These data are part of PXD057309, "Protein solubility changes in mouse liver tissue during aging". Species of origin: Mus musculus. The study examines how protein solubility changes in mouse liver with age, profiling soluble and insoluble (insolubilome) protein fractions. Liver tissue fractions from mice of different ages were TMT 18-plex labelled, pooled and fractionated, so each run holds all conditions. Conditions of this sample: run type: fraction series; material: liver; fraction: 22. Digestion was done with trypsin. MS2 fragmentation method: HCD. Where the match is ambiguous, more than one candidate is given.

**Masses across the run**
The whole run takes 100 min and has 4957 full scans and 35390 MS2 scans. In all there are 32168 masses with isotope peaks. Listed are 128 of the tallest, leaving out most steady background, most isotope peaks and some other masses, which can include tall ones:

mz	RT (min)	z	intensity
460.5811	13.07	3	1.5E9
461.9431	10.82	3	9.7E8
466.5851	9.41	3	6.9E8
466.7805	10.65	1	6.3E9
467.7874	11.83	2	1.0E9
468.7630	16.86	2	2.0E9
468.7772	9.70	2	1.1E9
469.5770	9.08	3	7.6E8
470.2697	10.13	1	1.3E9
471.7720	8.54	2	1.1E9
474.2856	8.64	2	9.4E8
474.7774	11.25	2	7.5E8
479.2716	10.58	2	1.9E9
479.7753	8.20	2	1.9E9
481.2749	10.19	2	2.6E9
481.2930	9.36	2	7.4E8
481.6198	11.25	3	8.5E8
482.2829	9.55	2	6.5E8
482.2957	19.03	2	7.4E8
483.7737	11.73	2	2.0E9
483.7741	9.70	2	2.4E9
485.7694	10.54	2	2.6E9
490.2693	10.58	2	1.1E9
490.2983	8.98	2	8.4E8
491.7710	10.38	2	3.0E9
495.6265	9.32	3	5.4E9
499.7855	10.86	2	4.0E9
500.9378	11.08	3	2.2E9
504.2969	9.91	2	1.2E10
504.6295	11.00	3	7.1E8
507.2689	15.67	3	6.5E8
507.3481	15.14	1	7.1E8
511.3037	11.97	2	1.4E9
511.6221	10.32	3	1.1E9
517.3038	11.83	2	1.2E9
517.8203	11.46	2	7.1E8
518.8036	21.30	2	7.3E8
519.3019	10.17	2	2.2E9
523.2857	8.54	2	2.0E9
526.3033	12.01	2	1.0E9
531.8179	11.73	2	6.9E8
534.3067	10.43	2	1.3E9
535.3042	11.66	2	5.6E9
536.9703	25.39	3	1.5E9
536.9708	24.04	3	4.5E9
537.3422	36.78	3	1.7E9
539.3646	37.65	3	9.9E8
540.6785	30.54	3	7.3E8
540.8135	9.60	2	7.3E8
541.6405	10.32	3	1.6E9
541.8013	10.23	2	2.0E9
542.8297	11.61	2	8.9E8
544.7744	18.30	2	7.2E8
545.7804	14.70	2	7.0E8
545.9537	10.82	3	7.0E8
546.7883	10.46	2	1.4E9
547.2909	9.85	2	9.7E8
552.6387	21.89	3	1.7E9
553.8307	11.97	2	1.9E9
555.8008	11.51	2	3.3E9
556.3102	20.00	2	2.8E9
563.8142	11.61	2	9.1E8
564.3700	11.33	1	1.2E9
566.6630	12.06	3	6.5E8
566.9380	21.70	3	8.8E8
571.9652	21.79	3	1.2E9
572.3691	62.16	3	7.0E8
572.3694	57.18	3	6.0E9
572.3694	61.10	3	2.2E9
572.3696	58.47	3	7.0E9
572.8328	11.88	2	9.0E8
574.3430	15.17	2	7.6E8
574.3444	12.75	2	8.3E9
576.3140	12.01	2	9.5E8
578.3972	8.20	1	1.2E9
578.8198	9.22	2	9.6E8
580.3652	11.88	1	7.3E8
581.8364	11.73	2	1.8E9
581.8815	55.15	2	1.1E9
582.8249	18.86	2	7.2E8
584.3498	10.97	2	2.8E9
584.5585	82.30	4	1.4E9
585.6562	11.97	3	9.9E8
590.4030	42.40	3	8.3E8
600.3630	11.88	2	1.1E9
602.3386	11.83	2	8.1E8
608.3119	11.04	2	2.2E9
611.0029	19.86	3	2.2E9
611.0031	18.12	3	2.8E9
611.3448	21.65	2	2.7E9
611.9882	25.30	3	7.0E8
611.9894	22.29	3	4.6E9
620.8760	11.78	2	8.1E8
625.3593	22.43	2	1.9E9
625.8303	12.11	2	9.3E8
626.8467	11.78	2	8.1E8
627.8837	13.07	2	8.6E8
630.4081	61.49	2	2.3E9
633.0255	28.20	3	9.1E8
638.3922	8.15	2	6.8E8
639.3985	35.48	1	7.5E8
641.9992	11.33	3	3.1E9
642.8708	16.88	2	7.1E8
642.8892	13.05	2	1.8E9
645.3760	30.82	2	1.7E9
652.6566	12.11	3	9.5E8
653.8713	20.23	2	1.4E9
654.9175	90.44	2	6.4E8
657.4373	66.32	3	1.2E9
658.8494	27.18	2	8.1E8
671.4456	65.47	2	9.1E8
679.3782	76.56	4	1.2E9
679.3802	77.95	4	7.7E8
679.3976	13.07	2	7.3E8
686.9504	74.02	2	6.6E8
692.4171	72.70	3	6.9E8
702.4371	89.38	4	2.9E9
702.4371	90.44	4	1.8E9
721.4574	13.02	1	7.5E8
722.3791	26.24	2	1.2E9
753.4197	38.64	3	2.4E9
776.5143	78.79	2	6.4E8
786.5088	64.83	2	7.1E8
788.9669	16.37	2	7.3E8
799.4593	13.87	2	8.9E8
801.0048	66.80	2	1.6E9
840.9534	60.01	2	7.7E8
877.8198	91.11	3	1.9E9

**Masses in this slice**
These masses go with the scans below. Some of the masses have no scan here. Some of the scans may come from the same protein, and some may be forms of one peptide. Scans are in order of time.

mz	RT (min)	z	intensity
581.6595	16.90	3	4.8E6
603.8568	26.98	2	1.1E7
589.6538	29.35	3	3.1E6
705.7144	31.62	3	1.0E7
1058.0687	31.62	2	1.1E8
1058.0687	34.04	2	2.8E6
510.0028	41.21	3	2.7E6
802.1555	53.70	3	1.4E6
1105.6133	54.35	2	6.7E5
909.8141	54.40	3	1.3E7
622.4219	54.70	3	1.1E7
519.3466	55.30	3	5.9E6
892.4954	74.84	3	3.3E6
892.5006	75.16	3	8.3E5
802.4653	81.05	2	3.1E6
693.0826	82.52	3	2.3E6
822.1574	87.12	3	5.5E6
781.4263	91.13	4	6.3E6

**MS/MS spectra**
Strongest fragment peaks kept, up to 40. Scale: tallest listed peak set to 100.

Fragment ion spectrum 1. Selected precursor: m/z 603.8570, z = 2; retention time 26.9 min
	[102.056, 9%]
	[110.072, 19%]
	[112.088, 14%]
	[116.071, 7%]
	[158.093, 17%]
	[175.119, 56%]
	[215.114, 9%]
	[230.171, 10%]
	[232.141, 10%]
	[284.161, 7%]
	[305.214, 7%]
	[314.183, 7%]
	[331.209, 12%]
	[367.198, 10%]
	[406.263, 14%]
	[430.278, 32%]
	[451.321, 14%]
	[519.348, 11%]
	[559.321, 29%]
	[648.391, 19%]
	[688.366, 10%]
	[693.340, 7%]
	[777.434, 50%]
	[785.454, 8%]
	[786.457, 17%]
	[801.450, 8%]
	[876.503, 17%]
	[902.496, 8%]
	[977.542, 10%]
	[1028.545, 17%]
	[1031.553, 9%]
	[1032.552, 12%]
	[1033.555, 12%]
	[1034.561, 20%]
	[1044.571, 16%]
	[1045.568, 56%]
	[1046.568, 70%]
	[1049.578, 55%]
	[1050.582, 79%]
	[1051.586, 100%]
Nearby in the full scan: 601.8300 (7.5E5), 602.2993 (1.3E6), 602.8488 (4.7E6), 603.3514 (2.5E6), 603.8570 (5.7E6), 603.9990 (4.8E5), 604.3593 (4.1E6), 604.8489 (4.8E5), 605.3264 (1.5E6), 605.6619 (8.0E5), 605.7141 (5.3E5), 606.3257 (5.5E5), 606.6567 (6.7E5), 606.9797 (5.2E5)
Leading candidate: [TMTpro]-TIEEVVGR (0.99)
Protein: Aldehyde dehydrogenase, mitochondrial (Aldh2, P47738)
Peak assignments: 175.119 (y1+ +R), 232.141 (y2+ +G), 331.209 (y3+ +V), 430.278 (y4+ +V), 559.321 (y5+ +E), 688.366 (y6+ +E), 801.450 (y7+ +I), 406.263 (b1+ +[TMTpro]-T), 519.348 (b2+ +I), 648.391 (b3+ +E), 777.434 (b4+ +E), 876.503 (b5+ +V), 158.093 (y1-NH3+), 215.114 (y2-NH3+), 314.183 (y3-NH3+), 102.056 (imm E), 112.088 (imm R-NH3), 305.214 (cleaved tag)

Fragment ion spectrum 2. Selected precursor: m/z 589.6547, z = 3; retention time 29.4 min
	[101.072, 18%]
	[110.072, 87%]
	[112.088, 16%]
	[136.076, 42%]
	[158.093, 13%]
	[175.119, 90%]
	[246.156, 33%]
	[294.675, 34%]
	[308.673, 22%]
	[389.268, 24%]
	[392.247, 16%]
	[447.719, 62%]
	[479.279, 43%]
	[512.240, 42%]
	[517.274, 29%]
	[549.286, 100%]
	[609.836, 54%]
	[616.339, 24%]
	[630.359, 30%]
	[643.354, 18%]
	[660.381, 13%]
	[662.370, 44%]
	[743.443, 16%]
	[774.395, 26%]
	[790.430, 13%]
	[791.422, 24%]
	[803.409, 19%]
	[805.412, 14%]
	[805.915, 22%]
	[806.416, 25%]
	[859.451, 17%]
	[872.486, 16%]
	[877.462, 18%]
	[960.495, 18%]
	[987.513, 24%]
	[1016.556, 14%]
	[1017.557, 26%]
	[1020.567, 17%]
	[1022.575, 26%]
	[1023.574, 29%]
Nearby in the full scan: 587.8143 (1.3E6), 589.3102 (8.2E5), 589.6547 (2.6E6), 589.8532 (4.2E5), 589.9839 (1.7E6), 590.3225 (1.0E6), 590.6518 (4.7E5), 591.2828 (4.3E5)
Leading candidate: [TMTpro]-EDIQSVMTEVRR (0.99)
Protein: Coatomer subunit beta (Copb1, Q9JIF7)
Peak assignments: 175.119 (y1+ +R), 660.381 (y5+), 791.422 (y6+ +M), 609.836 (y10++), 549.286 (b2+ +[TMTpro]-ED), 662.370 (b3+ +I), 790.430 (b4+ +Q), 877.462 (b5+ +S), 158.093 (y1-NH3+), 643.354 (y5-NH3+), 774.395 (y6-NH3+), 872.486 (y7-H2O+), 960.495 (y8-NH3+), 859.451 (b5-H2O+), 101.072 (imm Q), 112.088 (imm R-NH3)
Probable second peptide in the scan: [TMTpro]-SSHYDELLAAEAR/3 at m/z 589.31, with 246.156 (y2+), 479.279 (b2+), 517.274 (y5+), 616.339 (b3+), 630.359 (y6+), 743.443 (y7+), 987.513 (y9+)

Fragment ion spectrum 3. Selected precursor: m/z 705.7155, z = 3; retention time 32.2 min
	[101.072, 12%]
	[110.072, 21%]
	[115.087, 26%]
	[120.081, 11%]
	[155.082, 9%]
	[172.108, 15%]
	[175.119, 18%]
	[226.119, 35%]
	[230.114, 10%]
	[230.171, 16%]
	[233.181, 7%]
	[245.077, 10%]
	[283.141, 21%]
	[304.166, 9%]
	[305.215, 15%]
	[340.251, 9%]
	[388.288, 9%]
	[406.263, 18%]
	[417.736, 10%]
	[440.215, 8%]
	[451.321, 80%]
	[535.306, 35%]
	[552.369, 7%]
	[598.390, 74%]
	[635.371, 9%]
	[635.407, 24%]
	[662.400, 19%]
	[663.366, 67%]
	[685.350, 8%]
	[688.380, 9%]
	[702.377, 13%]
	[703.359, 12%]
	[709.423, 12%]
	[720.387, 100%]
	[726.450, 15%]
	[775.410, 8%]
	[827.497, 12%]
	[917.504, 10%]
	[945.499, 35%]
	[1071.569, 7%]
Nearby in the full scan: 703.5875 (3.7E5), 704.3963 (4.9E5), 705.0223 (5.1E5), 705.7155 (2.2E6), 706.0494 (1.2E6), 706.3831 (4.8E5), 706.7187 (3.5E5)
Leading candidate: [TMTpro]-TEQGPQVDETQFK[TMTpro] (0.99)
Protein: Aldehyde dehydrogenase, mitochondrial (Aldh2, P47738)
Peak assignments: 451.321 (y1+ +K[TMTpro]), 598.390 (y2+ +F), 726.450 (y3+ +Q), 827.497 (y4+ +T), 1071.569 (y6+ +DE), 406.263 (b1+ +[TMTpro]-T), 535.306 (b2+ +E), 663.366 (b3+ +Q), 720.387 (b4+ +G), 945.499 (b6+ +PQ), 709.423 (y3-NH3+), 702.377 (b4-H2O+), 703.359 (b4-NH3+), 635.371 (a3+), 917.504 (a6+), 155.082 (int GP), 226.119 (int PQ), 230.114 (int TQ), 245.077 (int DE), 283.141 (int QGP), 440.215 (int PQVD), 101.072 (imm Q), 120.081 (imm F), 305.215 (cleaved tag)

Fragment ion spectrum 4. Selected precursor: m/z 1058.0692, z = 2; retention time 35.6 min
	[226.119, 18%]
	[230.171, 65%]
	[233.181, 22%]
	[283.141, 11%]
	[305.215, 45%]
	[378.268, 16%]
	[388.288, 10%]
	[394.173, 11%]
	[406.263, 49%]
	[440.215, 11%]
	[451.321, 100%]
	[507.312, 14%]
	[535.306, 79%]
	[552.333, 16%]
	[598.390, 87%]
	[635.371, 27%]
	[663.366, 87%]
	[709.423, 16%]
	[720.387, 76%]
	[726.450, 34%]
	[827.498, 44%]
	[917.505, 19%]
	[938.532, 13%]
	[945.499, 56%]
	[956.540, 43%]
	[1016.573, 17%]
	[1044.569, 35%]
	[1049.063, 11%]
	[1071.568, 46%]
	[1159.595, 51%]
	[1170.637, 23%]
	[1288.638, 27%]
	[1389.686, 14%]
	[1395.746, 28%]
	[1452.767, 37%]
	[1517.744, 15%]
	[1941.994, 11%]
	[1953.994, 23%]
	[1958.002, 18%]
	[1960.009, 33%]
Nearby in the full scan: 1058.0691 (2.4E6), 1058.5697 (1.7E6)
Same neutral mass as scan 3, at another charge, but 3 min later. Shared peaks include scan 3's b3+, b4+, b6+, y1+, y2+, y3+, y4+ and y6+.
Leading candidate: [TMTpro]-TEQGPQVDETQFK[TMTpro] (0.99)
Protein: Aldehyde dehydrogenase, mitochondrial (Aldh2, P47738)
Peak assignments: 451.321 (y1+ +K[TMTpro]), 598.390 (y2+ +F), 726.450 (y3+ +Q), 827.498 (y4+ +T), 956.540 (y5+ +E), 1071.568 (y6+ +D), 1170.637 (y7+ +V), 1395.746 (y9+ +PQ), 1452.767 (y10+ +G), 406.263 (b1+ +[TMTpro]-T), 535.306 (b2+ +E), 663.366 (b3+ +Q), 720.387 (b4+ +G), 945.499 (b6+ +PQ), 1044.569 (b7+ +V), 1159.595 (b8+ +D), 1288.638 (b9+ +E), 1389.686 (b10+ +T), 1517.744 (b11+ +Q), 709.423 (y3-NH3+), 938.532 (y5-H2O+), 378.268 (a1+), 507.312 (a2+), 635.371 (a3+), 917.505 (a6+), 1016.573 (a7+), 1049.063 (p-H2O++), 226.119 (int PQ), 283.141 (int QGP), 440.215 (int PQVD), 305.215 (cleaved tag)

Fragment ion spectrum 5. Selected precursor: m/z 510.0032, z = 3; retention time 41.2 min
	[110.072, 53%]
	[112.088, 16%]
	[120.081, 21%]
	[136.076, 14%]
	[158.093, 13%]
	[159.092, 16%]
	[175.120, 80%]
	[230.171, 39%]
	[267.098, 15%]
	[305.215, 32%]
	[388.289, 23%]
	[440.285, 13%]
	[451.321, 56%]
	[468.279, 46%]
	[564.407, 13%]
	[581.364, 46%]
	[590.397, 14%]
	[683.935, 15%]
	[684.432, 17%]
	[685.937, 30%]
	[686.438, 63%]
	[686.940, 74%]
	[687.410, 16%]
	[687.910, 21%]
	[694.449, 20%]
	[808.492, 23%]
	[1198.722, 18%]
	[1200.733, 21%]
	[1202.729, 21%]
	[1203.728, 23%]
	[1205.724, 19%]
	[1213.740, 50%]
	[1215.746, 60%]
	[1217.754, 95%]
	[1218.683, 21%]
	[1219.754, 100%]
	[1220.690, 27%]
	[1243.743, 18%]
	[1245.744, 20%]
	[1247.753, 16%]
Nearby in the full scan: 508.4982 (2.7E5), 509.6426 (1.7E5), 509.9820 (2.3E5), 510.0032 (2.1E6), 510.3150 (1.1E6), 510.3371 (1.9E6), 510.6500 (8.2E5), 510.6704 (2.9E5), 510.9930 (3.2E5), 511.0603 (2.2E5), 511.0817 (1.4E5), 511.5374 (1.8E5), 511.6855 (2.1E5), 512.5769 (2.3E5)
Leading candidate: [TMTpro]-YIINLK[TMTpro]R (0.80); else [TMTpro]-YILNIK[TMTpro]R (0.15)
Protein: Small ribosomal subunit protein uS2 (Rpsa, P14206) (or a close relative)
Peak assignments, taking the likeliest candidate: 175.120 (y1+ +R), 468.279 (b1+ +[TMTpro]-Y), 581.364 (b2+ +I), 694.449 (b3+ +I), 808.492 (b4+ +N), 158.093 (y1-NH3+), 590.397 (y2-NH3+), 440.285 (a1+), 112.088 (imm R-NH3), 136.076 (imm Y), 305.215 (cleaved tag)

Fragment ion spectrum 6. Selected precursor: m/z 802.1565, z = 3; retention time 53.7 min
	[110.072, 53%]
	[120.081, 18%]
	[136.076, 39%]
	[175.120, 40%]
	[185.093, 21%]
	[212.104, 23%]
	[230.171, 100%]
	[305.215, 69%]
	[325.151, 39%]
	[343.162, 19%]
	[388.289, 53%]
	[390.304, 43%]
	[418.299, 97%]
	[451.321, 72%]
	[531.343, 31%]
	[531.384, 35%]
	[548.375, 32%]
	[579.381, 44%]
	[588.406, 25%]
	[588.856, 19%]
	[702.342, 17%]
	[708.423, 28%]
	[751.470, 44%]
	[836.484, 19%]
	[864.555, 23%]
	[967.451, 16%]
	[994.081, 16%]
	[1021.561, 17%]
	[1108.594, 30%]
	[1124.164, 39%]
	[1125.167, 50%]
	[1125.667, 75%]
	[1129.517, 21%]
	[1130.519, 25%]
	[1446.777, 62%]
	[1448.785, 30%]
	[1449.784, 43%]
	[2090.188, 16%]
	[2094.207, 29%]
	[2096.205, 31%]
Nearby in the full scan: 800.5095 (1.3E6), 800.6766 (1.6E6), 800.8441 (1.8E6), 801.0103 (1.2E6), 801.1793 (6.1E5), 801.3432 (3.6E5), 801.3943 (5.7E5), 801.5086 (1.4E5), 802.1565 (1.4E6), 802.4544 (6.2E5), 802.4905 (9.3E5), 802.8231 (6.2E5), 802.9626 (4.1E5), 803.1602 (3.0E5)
Leading candidate: [TMTpro]-ILGYIK[TMTpro]SGQQEGAK[TMTpro] (0.99)
Protein: Aldehyde dehydrogenase, mitochondrial (Aldh2, P47738)
Peak assignments: 451.321 (y1+ +K[TMTpro]), 579.381 (y3+ +GA), 708.423 (y4+ +E), 836.484 (y5+ +Q), 1021.561 (y7+ +GQ), 1108.594 (y8+ +S), 994.081 (y13++), 418.299 (b1+ +[TMTpro]-I), 531.384 (b2+ +L), 588.406 (b3+ +G), 751.470 (b4+ +Y), 864.555 (b5+ +I), 390.304 (a1+), 136.076 (imm Y), 305.215 (cleaved tag)

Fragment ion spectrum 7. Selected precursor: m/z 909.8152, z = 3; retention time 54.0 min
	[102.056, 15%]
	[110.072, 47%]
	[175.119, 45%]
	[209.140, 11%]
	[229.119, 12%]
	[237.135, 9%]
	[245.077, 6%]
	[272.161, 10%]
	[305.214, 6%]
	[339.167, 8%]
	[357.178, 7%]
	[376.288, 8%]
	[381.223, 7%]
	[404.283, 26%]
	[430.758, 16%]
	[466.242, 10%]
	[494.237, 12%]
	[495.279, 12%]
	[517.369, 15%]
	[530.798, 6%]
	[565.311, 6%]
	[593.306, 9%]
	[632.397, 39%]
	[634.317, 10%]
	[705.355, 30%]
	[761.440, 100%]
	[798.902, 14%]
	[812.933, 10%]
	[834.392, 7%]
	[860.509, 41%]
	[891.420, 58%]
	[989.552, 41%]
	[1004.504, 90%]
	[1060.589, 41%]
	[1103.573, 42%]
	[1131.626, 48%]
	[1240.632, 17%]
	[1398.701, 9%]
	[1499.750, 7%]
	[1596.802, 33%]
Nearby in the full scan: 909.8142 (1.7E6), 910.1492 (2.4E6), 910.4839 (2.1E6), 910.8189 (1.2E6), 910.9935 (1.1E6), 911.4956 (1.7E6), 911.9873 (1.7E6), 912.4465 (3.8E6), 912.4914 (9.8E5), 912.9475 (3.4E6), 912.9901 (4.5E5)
Leading candidate: [TMTpro]-VLDEVEAAPTGTHVLGEAGTSVDR (0.99)
Protein: Apol9a protein (Apol9a, Q8VDU3)
Peak assignments: 175.119 (y1+ +R), 634.317 (y6+), 705.355 (y7+ +A), 834.392 (y8+ +E), 891.420 (y9+ +G), 1004.504 (y10+ +L), 1103.573 (y11+ +V), 1240.632 (y12+ +H), 1398.701 (y14+ +GT), 1499.750 (y15+ +T), 1596.802 (y16+ +P), 798.902 (y16++), 404.283 (b1+ +[TMTpro]-V), 517.369 (b2+ +L), 632.397 (b3+ +D), 761.440 (b4+ +E), 860.509 (b5+ +V), 989.552 (b6+ +E), 1060.589 (b7+ +A), 1131.626 (b8+ +A), 812.933 (b13++), 494.237 (y10-NH3++), 376.288 (a1+), 209.140 (int HV-CO), 229.119 (int LD), 237.135 (int HV), 245.077 (int DE), 357.178 (int PTGT), 593.306 (int PTGTHV), 102.056 (imm E), 110.072 (imm H), 305.214 (cleaved tag)

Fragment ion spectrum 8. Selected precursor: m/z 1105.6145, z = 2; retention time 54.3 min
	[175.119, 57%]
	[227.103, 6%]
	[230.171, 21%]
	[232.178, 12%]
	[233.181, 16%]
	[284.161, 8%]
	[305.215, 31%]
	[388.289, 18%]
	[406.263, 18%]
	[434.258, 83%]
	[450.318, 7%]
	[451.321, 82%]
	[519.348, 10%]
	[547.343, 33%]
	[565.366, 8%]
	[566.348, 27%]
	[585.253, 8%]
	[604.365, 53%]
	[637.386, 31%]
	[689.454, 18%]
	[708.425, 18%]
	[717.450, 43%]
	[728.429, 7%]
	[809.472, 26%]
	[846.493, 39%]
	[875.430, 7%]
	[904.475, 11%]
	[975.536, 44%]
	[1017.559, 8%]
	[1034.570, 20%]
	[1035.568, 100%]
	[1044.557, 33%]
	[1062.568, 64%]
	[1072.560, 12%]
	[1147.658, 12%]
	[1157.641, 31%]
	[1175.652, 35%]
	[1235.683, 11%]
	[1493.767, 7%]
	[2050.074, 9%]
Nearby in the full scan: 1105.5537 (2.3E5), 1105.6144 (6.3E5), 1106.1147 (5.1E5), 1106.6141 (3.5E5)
Leading candidate: [TMTpro]-ELGIEESLPETAADK[TMTpro] (0.99)
Protein: Circadian locomoter output cycles protein kaput (Clock, O08785)
Peak assignments: 451.321 (y1+ +K[TMTpro]), 566.348 (y2+ +D), 637.386 (y3+ +A), 708.425 (y4+ +A), 809.472 (y5+ +T), 1035.568 (y7+ +PE), 1235.683 (y9+ +SL), 1493.767 (y11+ +EE), 434.258 (b1+ +[TMTpro]-E), 547.343 (b2+ +L), 604.365 (b3+ +G), 717.450 (b4+ +I), 846.493 (b5+ +E), 975.536 (b6+ +E), 1062.568 (b7+ +S), 1175.652 (b8+ +L), 1017.559 (y7-H2O+), 1044.557 (b7-H2O+), 1157.641 (b8-H2O+), 406.263 (a1+), 519.348 (a2+), 689.454 (a4+), 1034.570 (a7+), 1147.658 (a8+), 227.103 (int PE), 585.253 (int PETAAD), 305.215 (cleaved tag)

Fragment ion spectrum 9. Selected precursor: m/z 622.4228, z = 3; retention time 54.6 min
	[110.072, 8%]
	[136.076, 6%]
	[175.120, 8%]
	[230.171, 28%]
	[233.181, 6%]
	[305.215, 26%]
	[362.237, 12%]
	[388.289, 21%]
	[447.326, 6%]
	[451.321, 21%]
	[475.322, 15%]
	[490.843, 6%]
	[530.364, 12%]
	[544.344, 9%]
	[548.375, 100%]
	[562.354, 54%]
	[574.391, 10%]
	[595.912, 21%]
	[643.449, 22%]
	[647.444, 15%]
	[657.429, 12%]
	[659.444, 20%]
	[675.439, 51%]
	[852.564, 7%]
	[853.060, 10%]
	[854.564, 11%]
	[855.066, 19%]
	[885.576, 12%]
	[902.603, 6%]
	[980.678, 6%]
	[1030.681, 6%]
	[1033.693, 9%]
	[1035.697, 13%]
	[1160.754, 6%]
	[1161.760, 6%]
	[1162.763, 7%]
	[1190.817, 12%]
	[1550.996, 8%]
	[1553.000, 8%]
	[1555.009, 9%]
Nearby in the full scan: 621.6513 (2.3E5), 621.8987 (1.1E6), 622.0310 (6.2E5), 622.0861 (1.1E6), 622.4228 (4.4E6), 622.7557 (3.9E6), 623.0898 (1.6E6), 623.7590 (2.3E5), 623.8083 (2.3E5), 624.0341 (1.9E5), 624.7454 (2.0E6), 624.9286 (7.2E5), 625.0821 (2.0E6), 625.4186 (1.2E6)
Leading candidate: [TMTpro]-GLSLPIK[TMTpro]PK[TMTpro] (0.99)
Protein: Transformation/transcription domain-associated protein (Trrap, Q80YV3)
Peak assignments: 451.321 (y1+ +K[TMTpro]), 548.375 (y2+ +P), 980.678 (y3+ +K[TMTpro]), 490.843 (y3++), 1190.817 (y5+ +PI), 595.912 (y5++), 362.237 (b1+ +[TMTpro]-G), 475.322 (b2+ +L), 562.354 (b3+ +S), 675.439 (b4+ +L), 885.576 (b6+ +PI), 659.444 (b7++ +K[TMTpro]), 530.364 (y2-H2O+), 544.344 (b3-H2O+), 657.429 (b4-H2O+), 447.326 (a2+), 647.444 (a4+), 643.449 (int PIK[TMTpro]), 305.215 (cleaved tag)

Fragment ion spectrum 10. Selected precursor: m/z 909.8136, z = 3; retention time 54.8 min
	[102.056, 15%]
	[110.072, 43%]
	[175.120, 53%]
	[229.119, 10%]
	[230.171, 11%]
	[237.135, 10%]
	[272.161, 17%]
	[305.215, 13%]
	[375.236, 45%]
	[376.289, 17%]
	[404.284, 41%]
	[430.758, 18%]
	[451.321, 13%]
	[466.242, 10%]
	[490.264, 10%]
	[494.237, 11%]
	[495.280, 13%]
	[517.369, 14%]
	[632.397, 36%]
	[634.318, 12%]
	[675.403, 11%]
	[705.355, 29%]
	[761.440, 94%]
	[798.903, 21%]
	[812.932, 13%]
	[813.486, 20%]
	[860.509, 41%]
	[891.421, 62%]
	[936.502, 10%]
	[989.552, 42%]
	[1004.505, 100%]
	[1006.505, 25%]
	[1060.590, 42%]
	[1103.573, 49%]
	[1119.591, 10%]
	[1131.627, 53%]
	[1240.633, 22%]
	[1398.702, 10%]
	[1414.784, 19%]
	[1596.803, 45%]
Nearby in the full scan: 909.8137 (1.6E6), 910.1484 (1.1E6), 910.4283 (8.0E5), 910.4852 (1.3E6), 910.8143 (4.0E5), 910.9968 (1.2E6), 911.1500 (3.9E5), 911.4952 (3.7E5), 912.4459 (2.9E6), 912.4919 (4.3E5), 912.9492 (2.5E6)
The same precursor as scan 7. The peaks in common include scan 7's y7+, y9+, y10+, y11+, y12+, y14+, y16+ and y16++.
Leading candidate: [TMTpro]-VLDEVEAAPTGTHVLGEAGTSVDR (0.99)
Protein: Apol9a protein (Apol9a, Q8VDU3)
Peak assignments: 175.120 (y1+ +R), 634.318 (y6+), 705.355 (y7+ +A), 891.421 (y9+ +GE), 1004.505 (y10+ +L), 1103.573 (y11+ +V), 1240.633 (y12+ +H), 1398.702 (y14+ +GT), 1596.803 (y16+ +PT), 798.903 (y16++), 404.284 (b1+ +[TMTpro]-V), 517.369 (b2+ +L), 632.397 (b3+ +D), 761.440 (b4+ +E), 860.509 (b5+ +V), 989.552 (b6+ +E), 1060.590 (b7+ +A), 1131.627 (b8+ +A), 812.932 (b13++), 494.237 (y10-NH3++), 376.289 (a1+), 229.119 (int LD), 237.135 (int HV), 102.056 (imm E), 110.072 (imm H), 305.215 (cleaved tag)

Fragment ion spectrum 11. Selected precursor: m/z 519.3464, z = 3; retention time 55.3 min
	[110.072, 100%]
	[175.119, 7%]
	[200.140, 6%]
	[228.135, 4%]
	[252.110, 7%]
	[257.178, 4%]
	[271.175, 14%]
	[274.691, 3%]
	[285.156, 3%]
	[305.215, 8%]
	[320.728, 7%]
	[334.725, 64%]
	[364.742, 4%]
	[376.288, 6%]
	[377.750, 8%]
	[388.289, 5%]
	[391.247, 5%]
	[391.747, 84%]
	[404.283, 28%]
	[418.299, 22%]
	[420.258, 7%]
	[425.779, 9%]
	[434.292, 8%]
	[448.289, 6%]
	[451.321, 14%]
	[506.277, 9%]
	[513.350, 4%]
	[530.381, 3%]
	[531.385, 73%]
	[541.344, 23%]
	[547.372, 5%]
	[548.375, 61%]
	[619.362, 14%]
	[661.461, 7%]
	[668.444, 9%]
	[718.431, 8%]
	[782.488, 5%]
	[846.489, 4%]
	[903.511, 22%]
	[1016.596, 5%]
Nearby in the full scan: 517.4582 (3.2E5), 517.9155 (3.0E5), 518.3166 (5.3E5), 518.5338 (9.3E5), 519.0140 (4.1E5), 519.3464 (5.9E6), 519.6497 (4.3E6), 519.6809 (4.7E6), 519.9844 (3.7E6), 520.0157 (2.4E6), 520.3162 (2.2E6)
Leading candidate: [TMTpro]-LLHNILPK[TMTpro] (0.99)
Protein: Adenylate cyclase type 6 (Adcy6, Q01341) (or a close relative)
Peak assignments: 451.321 (y1+ +K[TMTpro]), 548.375 (y2+ +P), 274.691 (y2++), 661.461 (y3+ +L), 418.299 (b1+ +[TMTpro]-L), 531.385 (b2+ +L), 668.444 (b3+ +H), 334.725 (b3++), 782.488 (b4+ +N), 391.747 (b4++), 448.289 (b5++ +I), 434.292 (y1-NH3+), 200.140 (int NI-CO), 228.135 (int NI), 252.110 (int HN), 110.072 (imm H), 305.215 (cleaved tag)
Probable second peptide in the scan: [TMTpro]-VHIGQVIMSIR/3 at m/z 519.65, with 175.119 (y1+), 506.277 (y4+), 541.344 (b2+), 619.362 (y5+), 718.431 (y6+), 846.489 (y7+), 903.511 (y8+), 1016.596 (y9+)

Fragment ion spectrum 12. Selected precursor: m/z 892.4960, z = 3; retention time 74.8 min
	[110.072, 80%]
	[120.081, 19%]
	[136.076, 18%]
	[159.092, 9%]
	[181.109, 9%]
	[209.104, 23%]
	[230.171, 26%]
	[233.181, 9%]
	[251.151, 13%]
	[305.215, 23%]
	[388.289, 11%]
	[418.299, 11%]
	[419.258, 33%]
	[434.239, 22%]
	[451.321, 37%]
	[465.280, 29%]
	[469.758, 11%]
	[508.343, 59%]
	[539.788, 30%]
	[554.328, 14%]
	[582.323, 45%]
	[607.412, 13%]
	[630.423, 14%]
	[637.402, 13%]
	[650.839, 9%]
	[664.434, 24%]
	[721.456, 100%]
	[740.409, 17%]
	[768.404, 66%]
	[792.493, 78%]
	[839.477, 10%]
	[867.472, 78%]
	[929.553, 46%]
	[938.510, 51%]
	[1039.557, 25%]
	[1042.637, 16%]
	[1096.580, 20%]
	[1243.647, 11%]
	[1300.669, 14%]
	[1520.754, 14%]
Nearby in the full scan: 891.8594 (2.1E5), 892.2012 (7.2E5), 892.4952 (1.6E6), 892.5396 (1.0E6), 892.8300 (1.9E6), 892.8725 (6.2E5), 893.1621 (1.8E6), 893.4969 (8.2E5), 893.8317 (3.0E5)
Leading candidate: [TMTpro]-NYWVATGFGYGIIHAGGVGK[TMTpro] (0.99)
Protein: Dimethylglycine dehydrogenase, mitochondrial (Dmgdh, Q9DBT9)
Peak assignments: 451.321 (y1+ +K[TMTpro]), 508.343 (y2+ +G), 607.412 (y3+ +V), 664.434 (y4+ +G), 721.456 (y5+ +G), 792.493 (y6+ +A), 929.553 (y7+ +H), 465.280 (y7++), 1042.637 (y8+ +I), 419.258 (b1+ +[TMTpro]-N), 582.323 (b2+ +Y), 768.404 (b3+ +W), 867.472 (b4+ +V), 938.510 (b5+ +A), 1039.557 (b6+ +T), 1096.580 (b7+ +G), 1243.647 (b8+ +F), 1300.669 (b9+ +G), 1520.754 (b11+ +YG), 554.328 (a2+), 740.409 (a3+), 839.477 (a4+), 181.109 (int HA-CO), 209.104 (int HA), 251.151 (int IH), 110.072 (imm H), 120.081 (imm F), 136.076 (imm Y), 159.092 (imm W), 305.215 (cleaved tag)

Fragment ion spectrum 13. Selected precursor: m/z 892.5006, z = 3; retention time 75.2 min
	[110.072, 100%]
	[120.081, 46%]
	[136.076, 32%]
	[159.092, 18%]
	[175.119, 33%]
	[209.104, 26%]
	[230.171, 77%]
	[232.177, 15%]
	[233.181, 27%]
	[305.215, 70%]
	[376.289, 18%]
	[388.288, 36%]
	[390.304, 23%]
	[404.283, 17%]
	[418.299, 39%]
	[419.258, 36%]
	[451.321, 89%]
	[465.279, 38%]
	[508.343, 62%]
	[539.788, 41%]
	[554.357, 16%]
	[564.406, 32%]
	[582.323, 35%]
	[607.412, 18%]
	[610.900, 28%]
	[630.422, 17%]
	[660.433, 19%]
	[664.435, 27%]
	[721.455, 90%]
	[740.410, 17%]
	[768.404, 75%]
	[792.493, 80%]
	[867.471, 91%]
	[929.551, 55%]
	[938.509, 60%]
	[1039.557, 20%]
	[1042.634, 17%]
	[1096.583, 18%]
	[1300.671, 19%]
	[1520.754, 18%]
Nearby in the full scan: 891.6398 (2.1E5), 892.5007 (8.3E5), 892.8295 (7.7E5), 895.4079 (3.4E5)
The same precursor as scan 12 and at about the same time. Recurring here: that scan's y2+, y3+, y4+, y5+, y6+, y7+, y7++ and y8+.
Leading candidate: [TMTpro]-NYWVATGFGYGIIHAGGVGK[TMTpro] (0.90)
Protein: Dimethylglycine dehydrogenase, mitochondrial (Dmgdh, Q9DBT9)
Peak assignments: 451.321 (y1+ +K[TMTpro]), 508.343 (y2+ +G), 607.412 (y3+ +V), 664.435 (y4+ +G), 721.455 (y5+ +G), 792.493 (y6+ +A), 929.551 (y7+ +H), 465.279 (y7++), 1042.634 (y8+ +I), 419.258 (b1+ +[TMTpro]-N), 582.323 (b2+ +Y), 768.404 (b3+ +W), 867.471 (b4+ +V), 938.509 (b5+ +A), 1039.557 (b6+ +T), 1096.583 (b7+ +G), 1300.671 (b9+ +FG), 1520.754 (b11+ +YG), 740.410 (a3+), 209.104 (int HA), 110.072 (imm H), 120.081 (imm F), 136.076 (imm Y), 159.092 (imm W), 305.215 (cleaved tag)

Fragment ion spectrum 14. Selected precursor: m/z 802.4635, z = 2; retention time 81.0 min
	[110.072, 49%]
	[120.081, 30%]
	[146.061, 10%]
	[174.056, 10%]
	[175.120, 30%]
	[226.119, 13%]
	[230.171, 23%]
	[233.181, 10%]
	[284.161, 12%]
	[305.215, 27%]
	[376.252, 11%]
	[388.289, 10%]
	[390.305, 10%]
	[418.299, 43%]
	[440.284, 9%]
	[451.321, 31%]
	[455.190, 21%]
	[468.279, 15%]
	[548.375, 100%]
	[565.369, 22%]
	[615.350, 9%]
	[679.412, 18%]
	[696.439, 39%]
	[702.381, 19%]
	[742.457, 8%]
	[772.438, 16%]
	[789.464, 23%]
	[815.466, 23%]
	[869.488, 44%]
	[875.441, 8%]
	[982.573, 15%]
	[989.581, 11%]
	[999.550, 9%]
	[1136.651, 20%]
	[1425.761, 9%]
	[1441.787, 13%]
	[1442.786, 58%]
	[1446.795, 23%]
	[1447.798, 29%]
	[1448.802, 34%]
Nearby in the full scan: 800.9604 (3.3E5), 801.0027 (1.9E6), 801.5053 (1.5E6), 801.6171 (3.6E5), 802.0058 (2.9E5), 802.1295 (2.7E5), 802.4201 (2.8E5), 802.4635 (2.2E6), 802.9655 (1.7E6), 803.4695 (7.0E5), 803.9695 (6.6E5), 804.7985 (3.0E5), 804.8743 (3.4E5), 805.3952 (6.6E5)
Leading candidate: [TMTpro]-YFSLPSVIFAR (0.99)
Protein: UDP-glucuronosyltransferase 1A9 (Ugt1a9, Q62452)
Peak assignments: 175.120 (y1+ +R), 789.464 (y7+), 989.581 (y9+ +SL), 1136.651 (y10+ +F), 468.279 (b1+ +[TMTpro]-Y), 615.350 (b2+ +F), 702.381 (b3+ +S), 815.466 (b4+ +L), 999.550 (b6+ +PS), 772.438 (y7-NH3+), 440.284 (a1+), 284.161 (int PSV), 120.081 (imm F), 305.215 (cleaved tag)

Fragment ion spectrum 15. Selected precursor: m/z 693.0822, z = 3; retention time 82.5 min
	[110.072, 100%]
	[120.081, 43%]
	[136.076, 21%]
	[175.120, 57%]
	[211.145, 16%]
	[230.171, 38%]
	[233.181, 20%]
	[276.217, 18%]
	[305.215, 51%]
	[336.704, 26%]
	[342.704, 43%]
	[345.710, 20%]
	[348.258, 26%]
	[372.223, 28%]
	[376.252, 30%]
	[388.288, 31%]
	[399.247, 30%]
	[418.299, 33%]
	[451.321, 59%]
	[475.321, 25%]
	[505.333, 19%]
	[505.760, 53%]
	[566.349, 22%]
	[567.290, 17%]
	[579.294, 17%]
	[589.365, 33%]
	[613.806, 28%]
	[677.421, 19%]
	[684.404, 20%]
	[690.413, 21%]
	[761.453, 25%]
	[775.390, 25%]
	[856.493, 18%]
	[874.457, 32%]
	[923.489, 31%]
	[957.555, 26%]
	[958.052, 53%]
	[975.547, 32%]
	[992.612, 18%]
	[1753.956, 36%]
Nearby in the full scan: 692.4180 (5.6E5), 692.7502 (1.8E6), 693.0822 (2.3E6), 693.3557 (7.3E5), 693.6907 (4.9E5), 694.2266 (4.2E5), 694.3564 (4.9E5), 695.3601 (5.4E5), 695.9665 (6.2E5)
Leading candidate: [TMTpro]-IHELFPLLNMNK[TMTpro] (0.85)
Protein: Dimethylglycine dehydrogenase, mitochondrial (Dmgdh, Q9DBT9)
Peak assignments: 451.321 (y1+ +K[TMTpro]), 418.299 (b1+ +[TMTpro]-I), 684.404 (b3+ +HE), 342.704 (b3++), 399.247 (b4++ +L), 110.072 (imm H), 120.081 (imm F), 305.215 (cleaved tag)

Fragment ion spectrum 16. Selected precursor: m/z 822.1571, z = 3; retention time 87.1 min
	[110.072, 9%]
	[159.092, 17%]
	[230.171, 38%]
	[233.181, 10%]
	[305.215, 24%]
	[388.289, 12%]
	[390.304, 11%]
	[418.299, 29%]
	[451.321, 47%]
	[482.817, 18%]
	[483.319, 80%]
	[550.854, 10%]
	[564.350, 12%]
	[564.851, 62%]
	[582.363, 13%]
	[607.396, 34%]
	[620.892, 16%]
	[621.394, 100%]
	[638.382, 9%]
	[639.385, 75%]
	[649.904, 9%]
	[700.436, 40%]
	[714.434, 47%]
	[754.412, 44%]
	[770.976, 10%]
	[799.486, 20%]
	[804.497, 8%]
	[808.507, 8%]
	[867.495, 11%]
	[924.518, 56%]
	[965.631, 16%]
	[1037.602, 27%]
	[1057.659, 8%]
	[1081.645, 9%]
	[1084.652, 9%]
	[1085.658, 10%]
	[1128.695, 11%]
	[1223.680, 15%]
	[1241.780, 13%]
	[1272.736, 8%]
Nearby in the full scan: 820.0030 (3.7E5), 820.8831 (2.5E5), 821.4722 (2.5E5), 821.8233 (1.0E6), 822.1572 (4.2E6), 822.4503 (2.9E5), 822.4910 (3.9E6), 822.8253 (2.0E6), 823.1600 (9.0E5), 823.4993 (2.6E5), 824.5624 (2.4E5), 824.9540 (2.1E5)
Leading candidate: [TMTpro]-IK[TMTpro]DYLWLGLDGMK[TMTpro] (0.99)
Protein: Lanosterol synthase (Lss, Q8BLN5)
Peak assignments: 451.321 (y1+ +K[TMTpro]), 582.363 (y2+ +M), 639.385 (y3+ +G), 754.412 (y4+ +D), 867.495 (y5+ +L), 924.518 (y6+ +G), 1037.602 (y7+ +L), 1223.680 (y8+ +W), 418.299 (b1+ +[TMTpro]-I), 965.631 (b3+ +K[TMTpro]D), 483.319 (b3++), 1128.695 (b4+ +Y), 564.851 (b4++), 1241.780 (b5+ +L), 621.394 (b5++), 714.434 (b6++ +W), 770.976 (b7++ +L), 799.486 (b8++ +G), 564.350 (y2-H2O+), 390.304 (a1+), 159.092 (imm W), 305.215 (cleaved tag)

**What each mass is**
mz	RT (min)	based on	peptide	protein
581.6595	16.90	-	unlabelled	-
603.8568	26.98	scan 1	[TMTpro]-TIEEVVGR	Aldh2
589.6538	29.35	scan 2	[TMTpro]-EDIQSVMTEVRR	Copb1
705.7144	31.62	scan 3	[TMTpro]-TEQGPQVDETQFK[TMTpro]	Aldh2
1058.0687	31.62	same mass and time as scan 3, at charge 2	[TMTpro]-TEQGPQVDETQFK[TMTpro]	Aldh2
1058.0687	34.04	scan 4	[TMTpro]-TEQGPQVDETQFK[TMTpro]	Aldh2
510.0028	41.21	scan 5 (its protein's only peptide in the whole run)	[TMTpro]-YIINLK[TMTpro]R (I or L uncertain)	Rpsa (or a close relative) (rests on one peptide)
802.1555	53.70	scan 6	[TMTpro]-ILGYIK[TMTpro]SGQQEGAK[TMTpro]	Aldh2
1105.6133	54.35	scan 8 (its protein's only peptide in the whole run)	[TMTpro]-ELGIEESLPETAADK[TMTpro]	Clock (rests on one peptide)
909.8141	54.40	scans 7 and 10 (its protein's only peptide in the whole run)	[TMTpro]-VLDEVEAAPTGTHVLGEAGTSVDR	Apol9a (rests on one peptide)
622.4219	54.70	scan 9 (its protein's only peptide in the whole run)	[TMTpro]-GLSLPIK[TMTpro]PK[TMTpro]	Trrap (rests on one peptide)
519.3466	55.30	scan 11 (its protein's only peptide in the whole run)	[TMTpro]-LLHNILPK[TMTpro]	Adcy6 (or a close relative) (rests on one peptide)
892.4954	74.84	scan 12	[TMTpro]-NYWVATGFGYGIIHAGGVGK[TMTpro]	Dmgdh
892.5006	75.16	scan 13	[TMTpro]-NYWVATGFGYGIIHAGGVGK[TMTpro]	Dmgdh
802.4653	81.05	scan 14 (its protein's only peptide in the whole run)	[TMTpro]-YFSLPSVIFAR	Ugt1a9 (rests on one peptide)
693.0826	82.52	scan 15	[TMTpro]-IHELFPLLNMNK[TMTpro]	Dmgdh
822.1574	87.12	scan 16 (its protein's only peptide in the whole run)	[TMTpro]-IK[TMTpro]DYLWLGLDGMK[TMTpro]	Lss (rests on one peptide)
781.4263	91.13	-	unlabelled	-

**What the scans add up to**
- Scans 1, 3, 4 and 6: 3 peptides of Aldehyde dehydrogenase, mitochondrial (Aldh2, P47738). These scans cover residues 358-370, 372-385 and 431-438 of its 519 residues.
- Scans 12, 13 and 15: 2 peptides of Dimethylglycine dehydrogenase, mitochondrial (Dmgdh, Q9DBT9). These scans cover residues 162-173 and 383-402 of its 869 residues.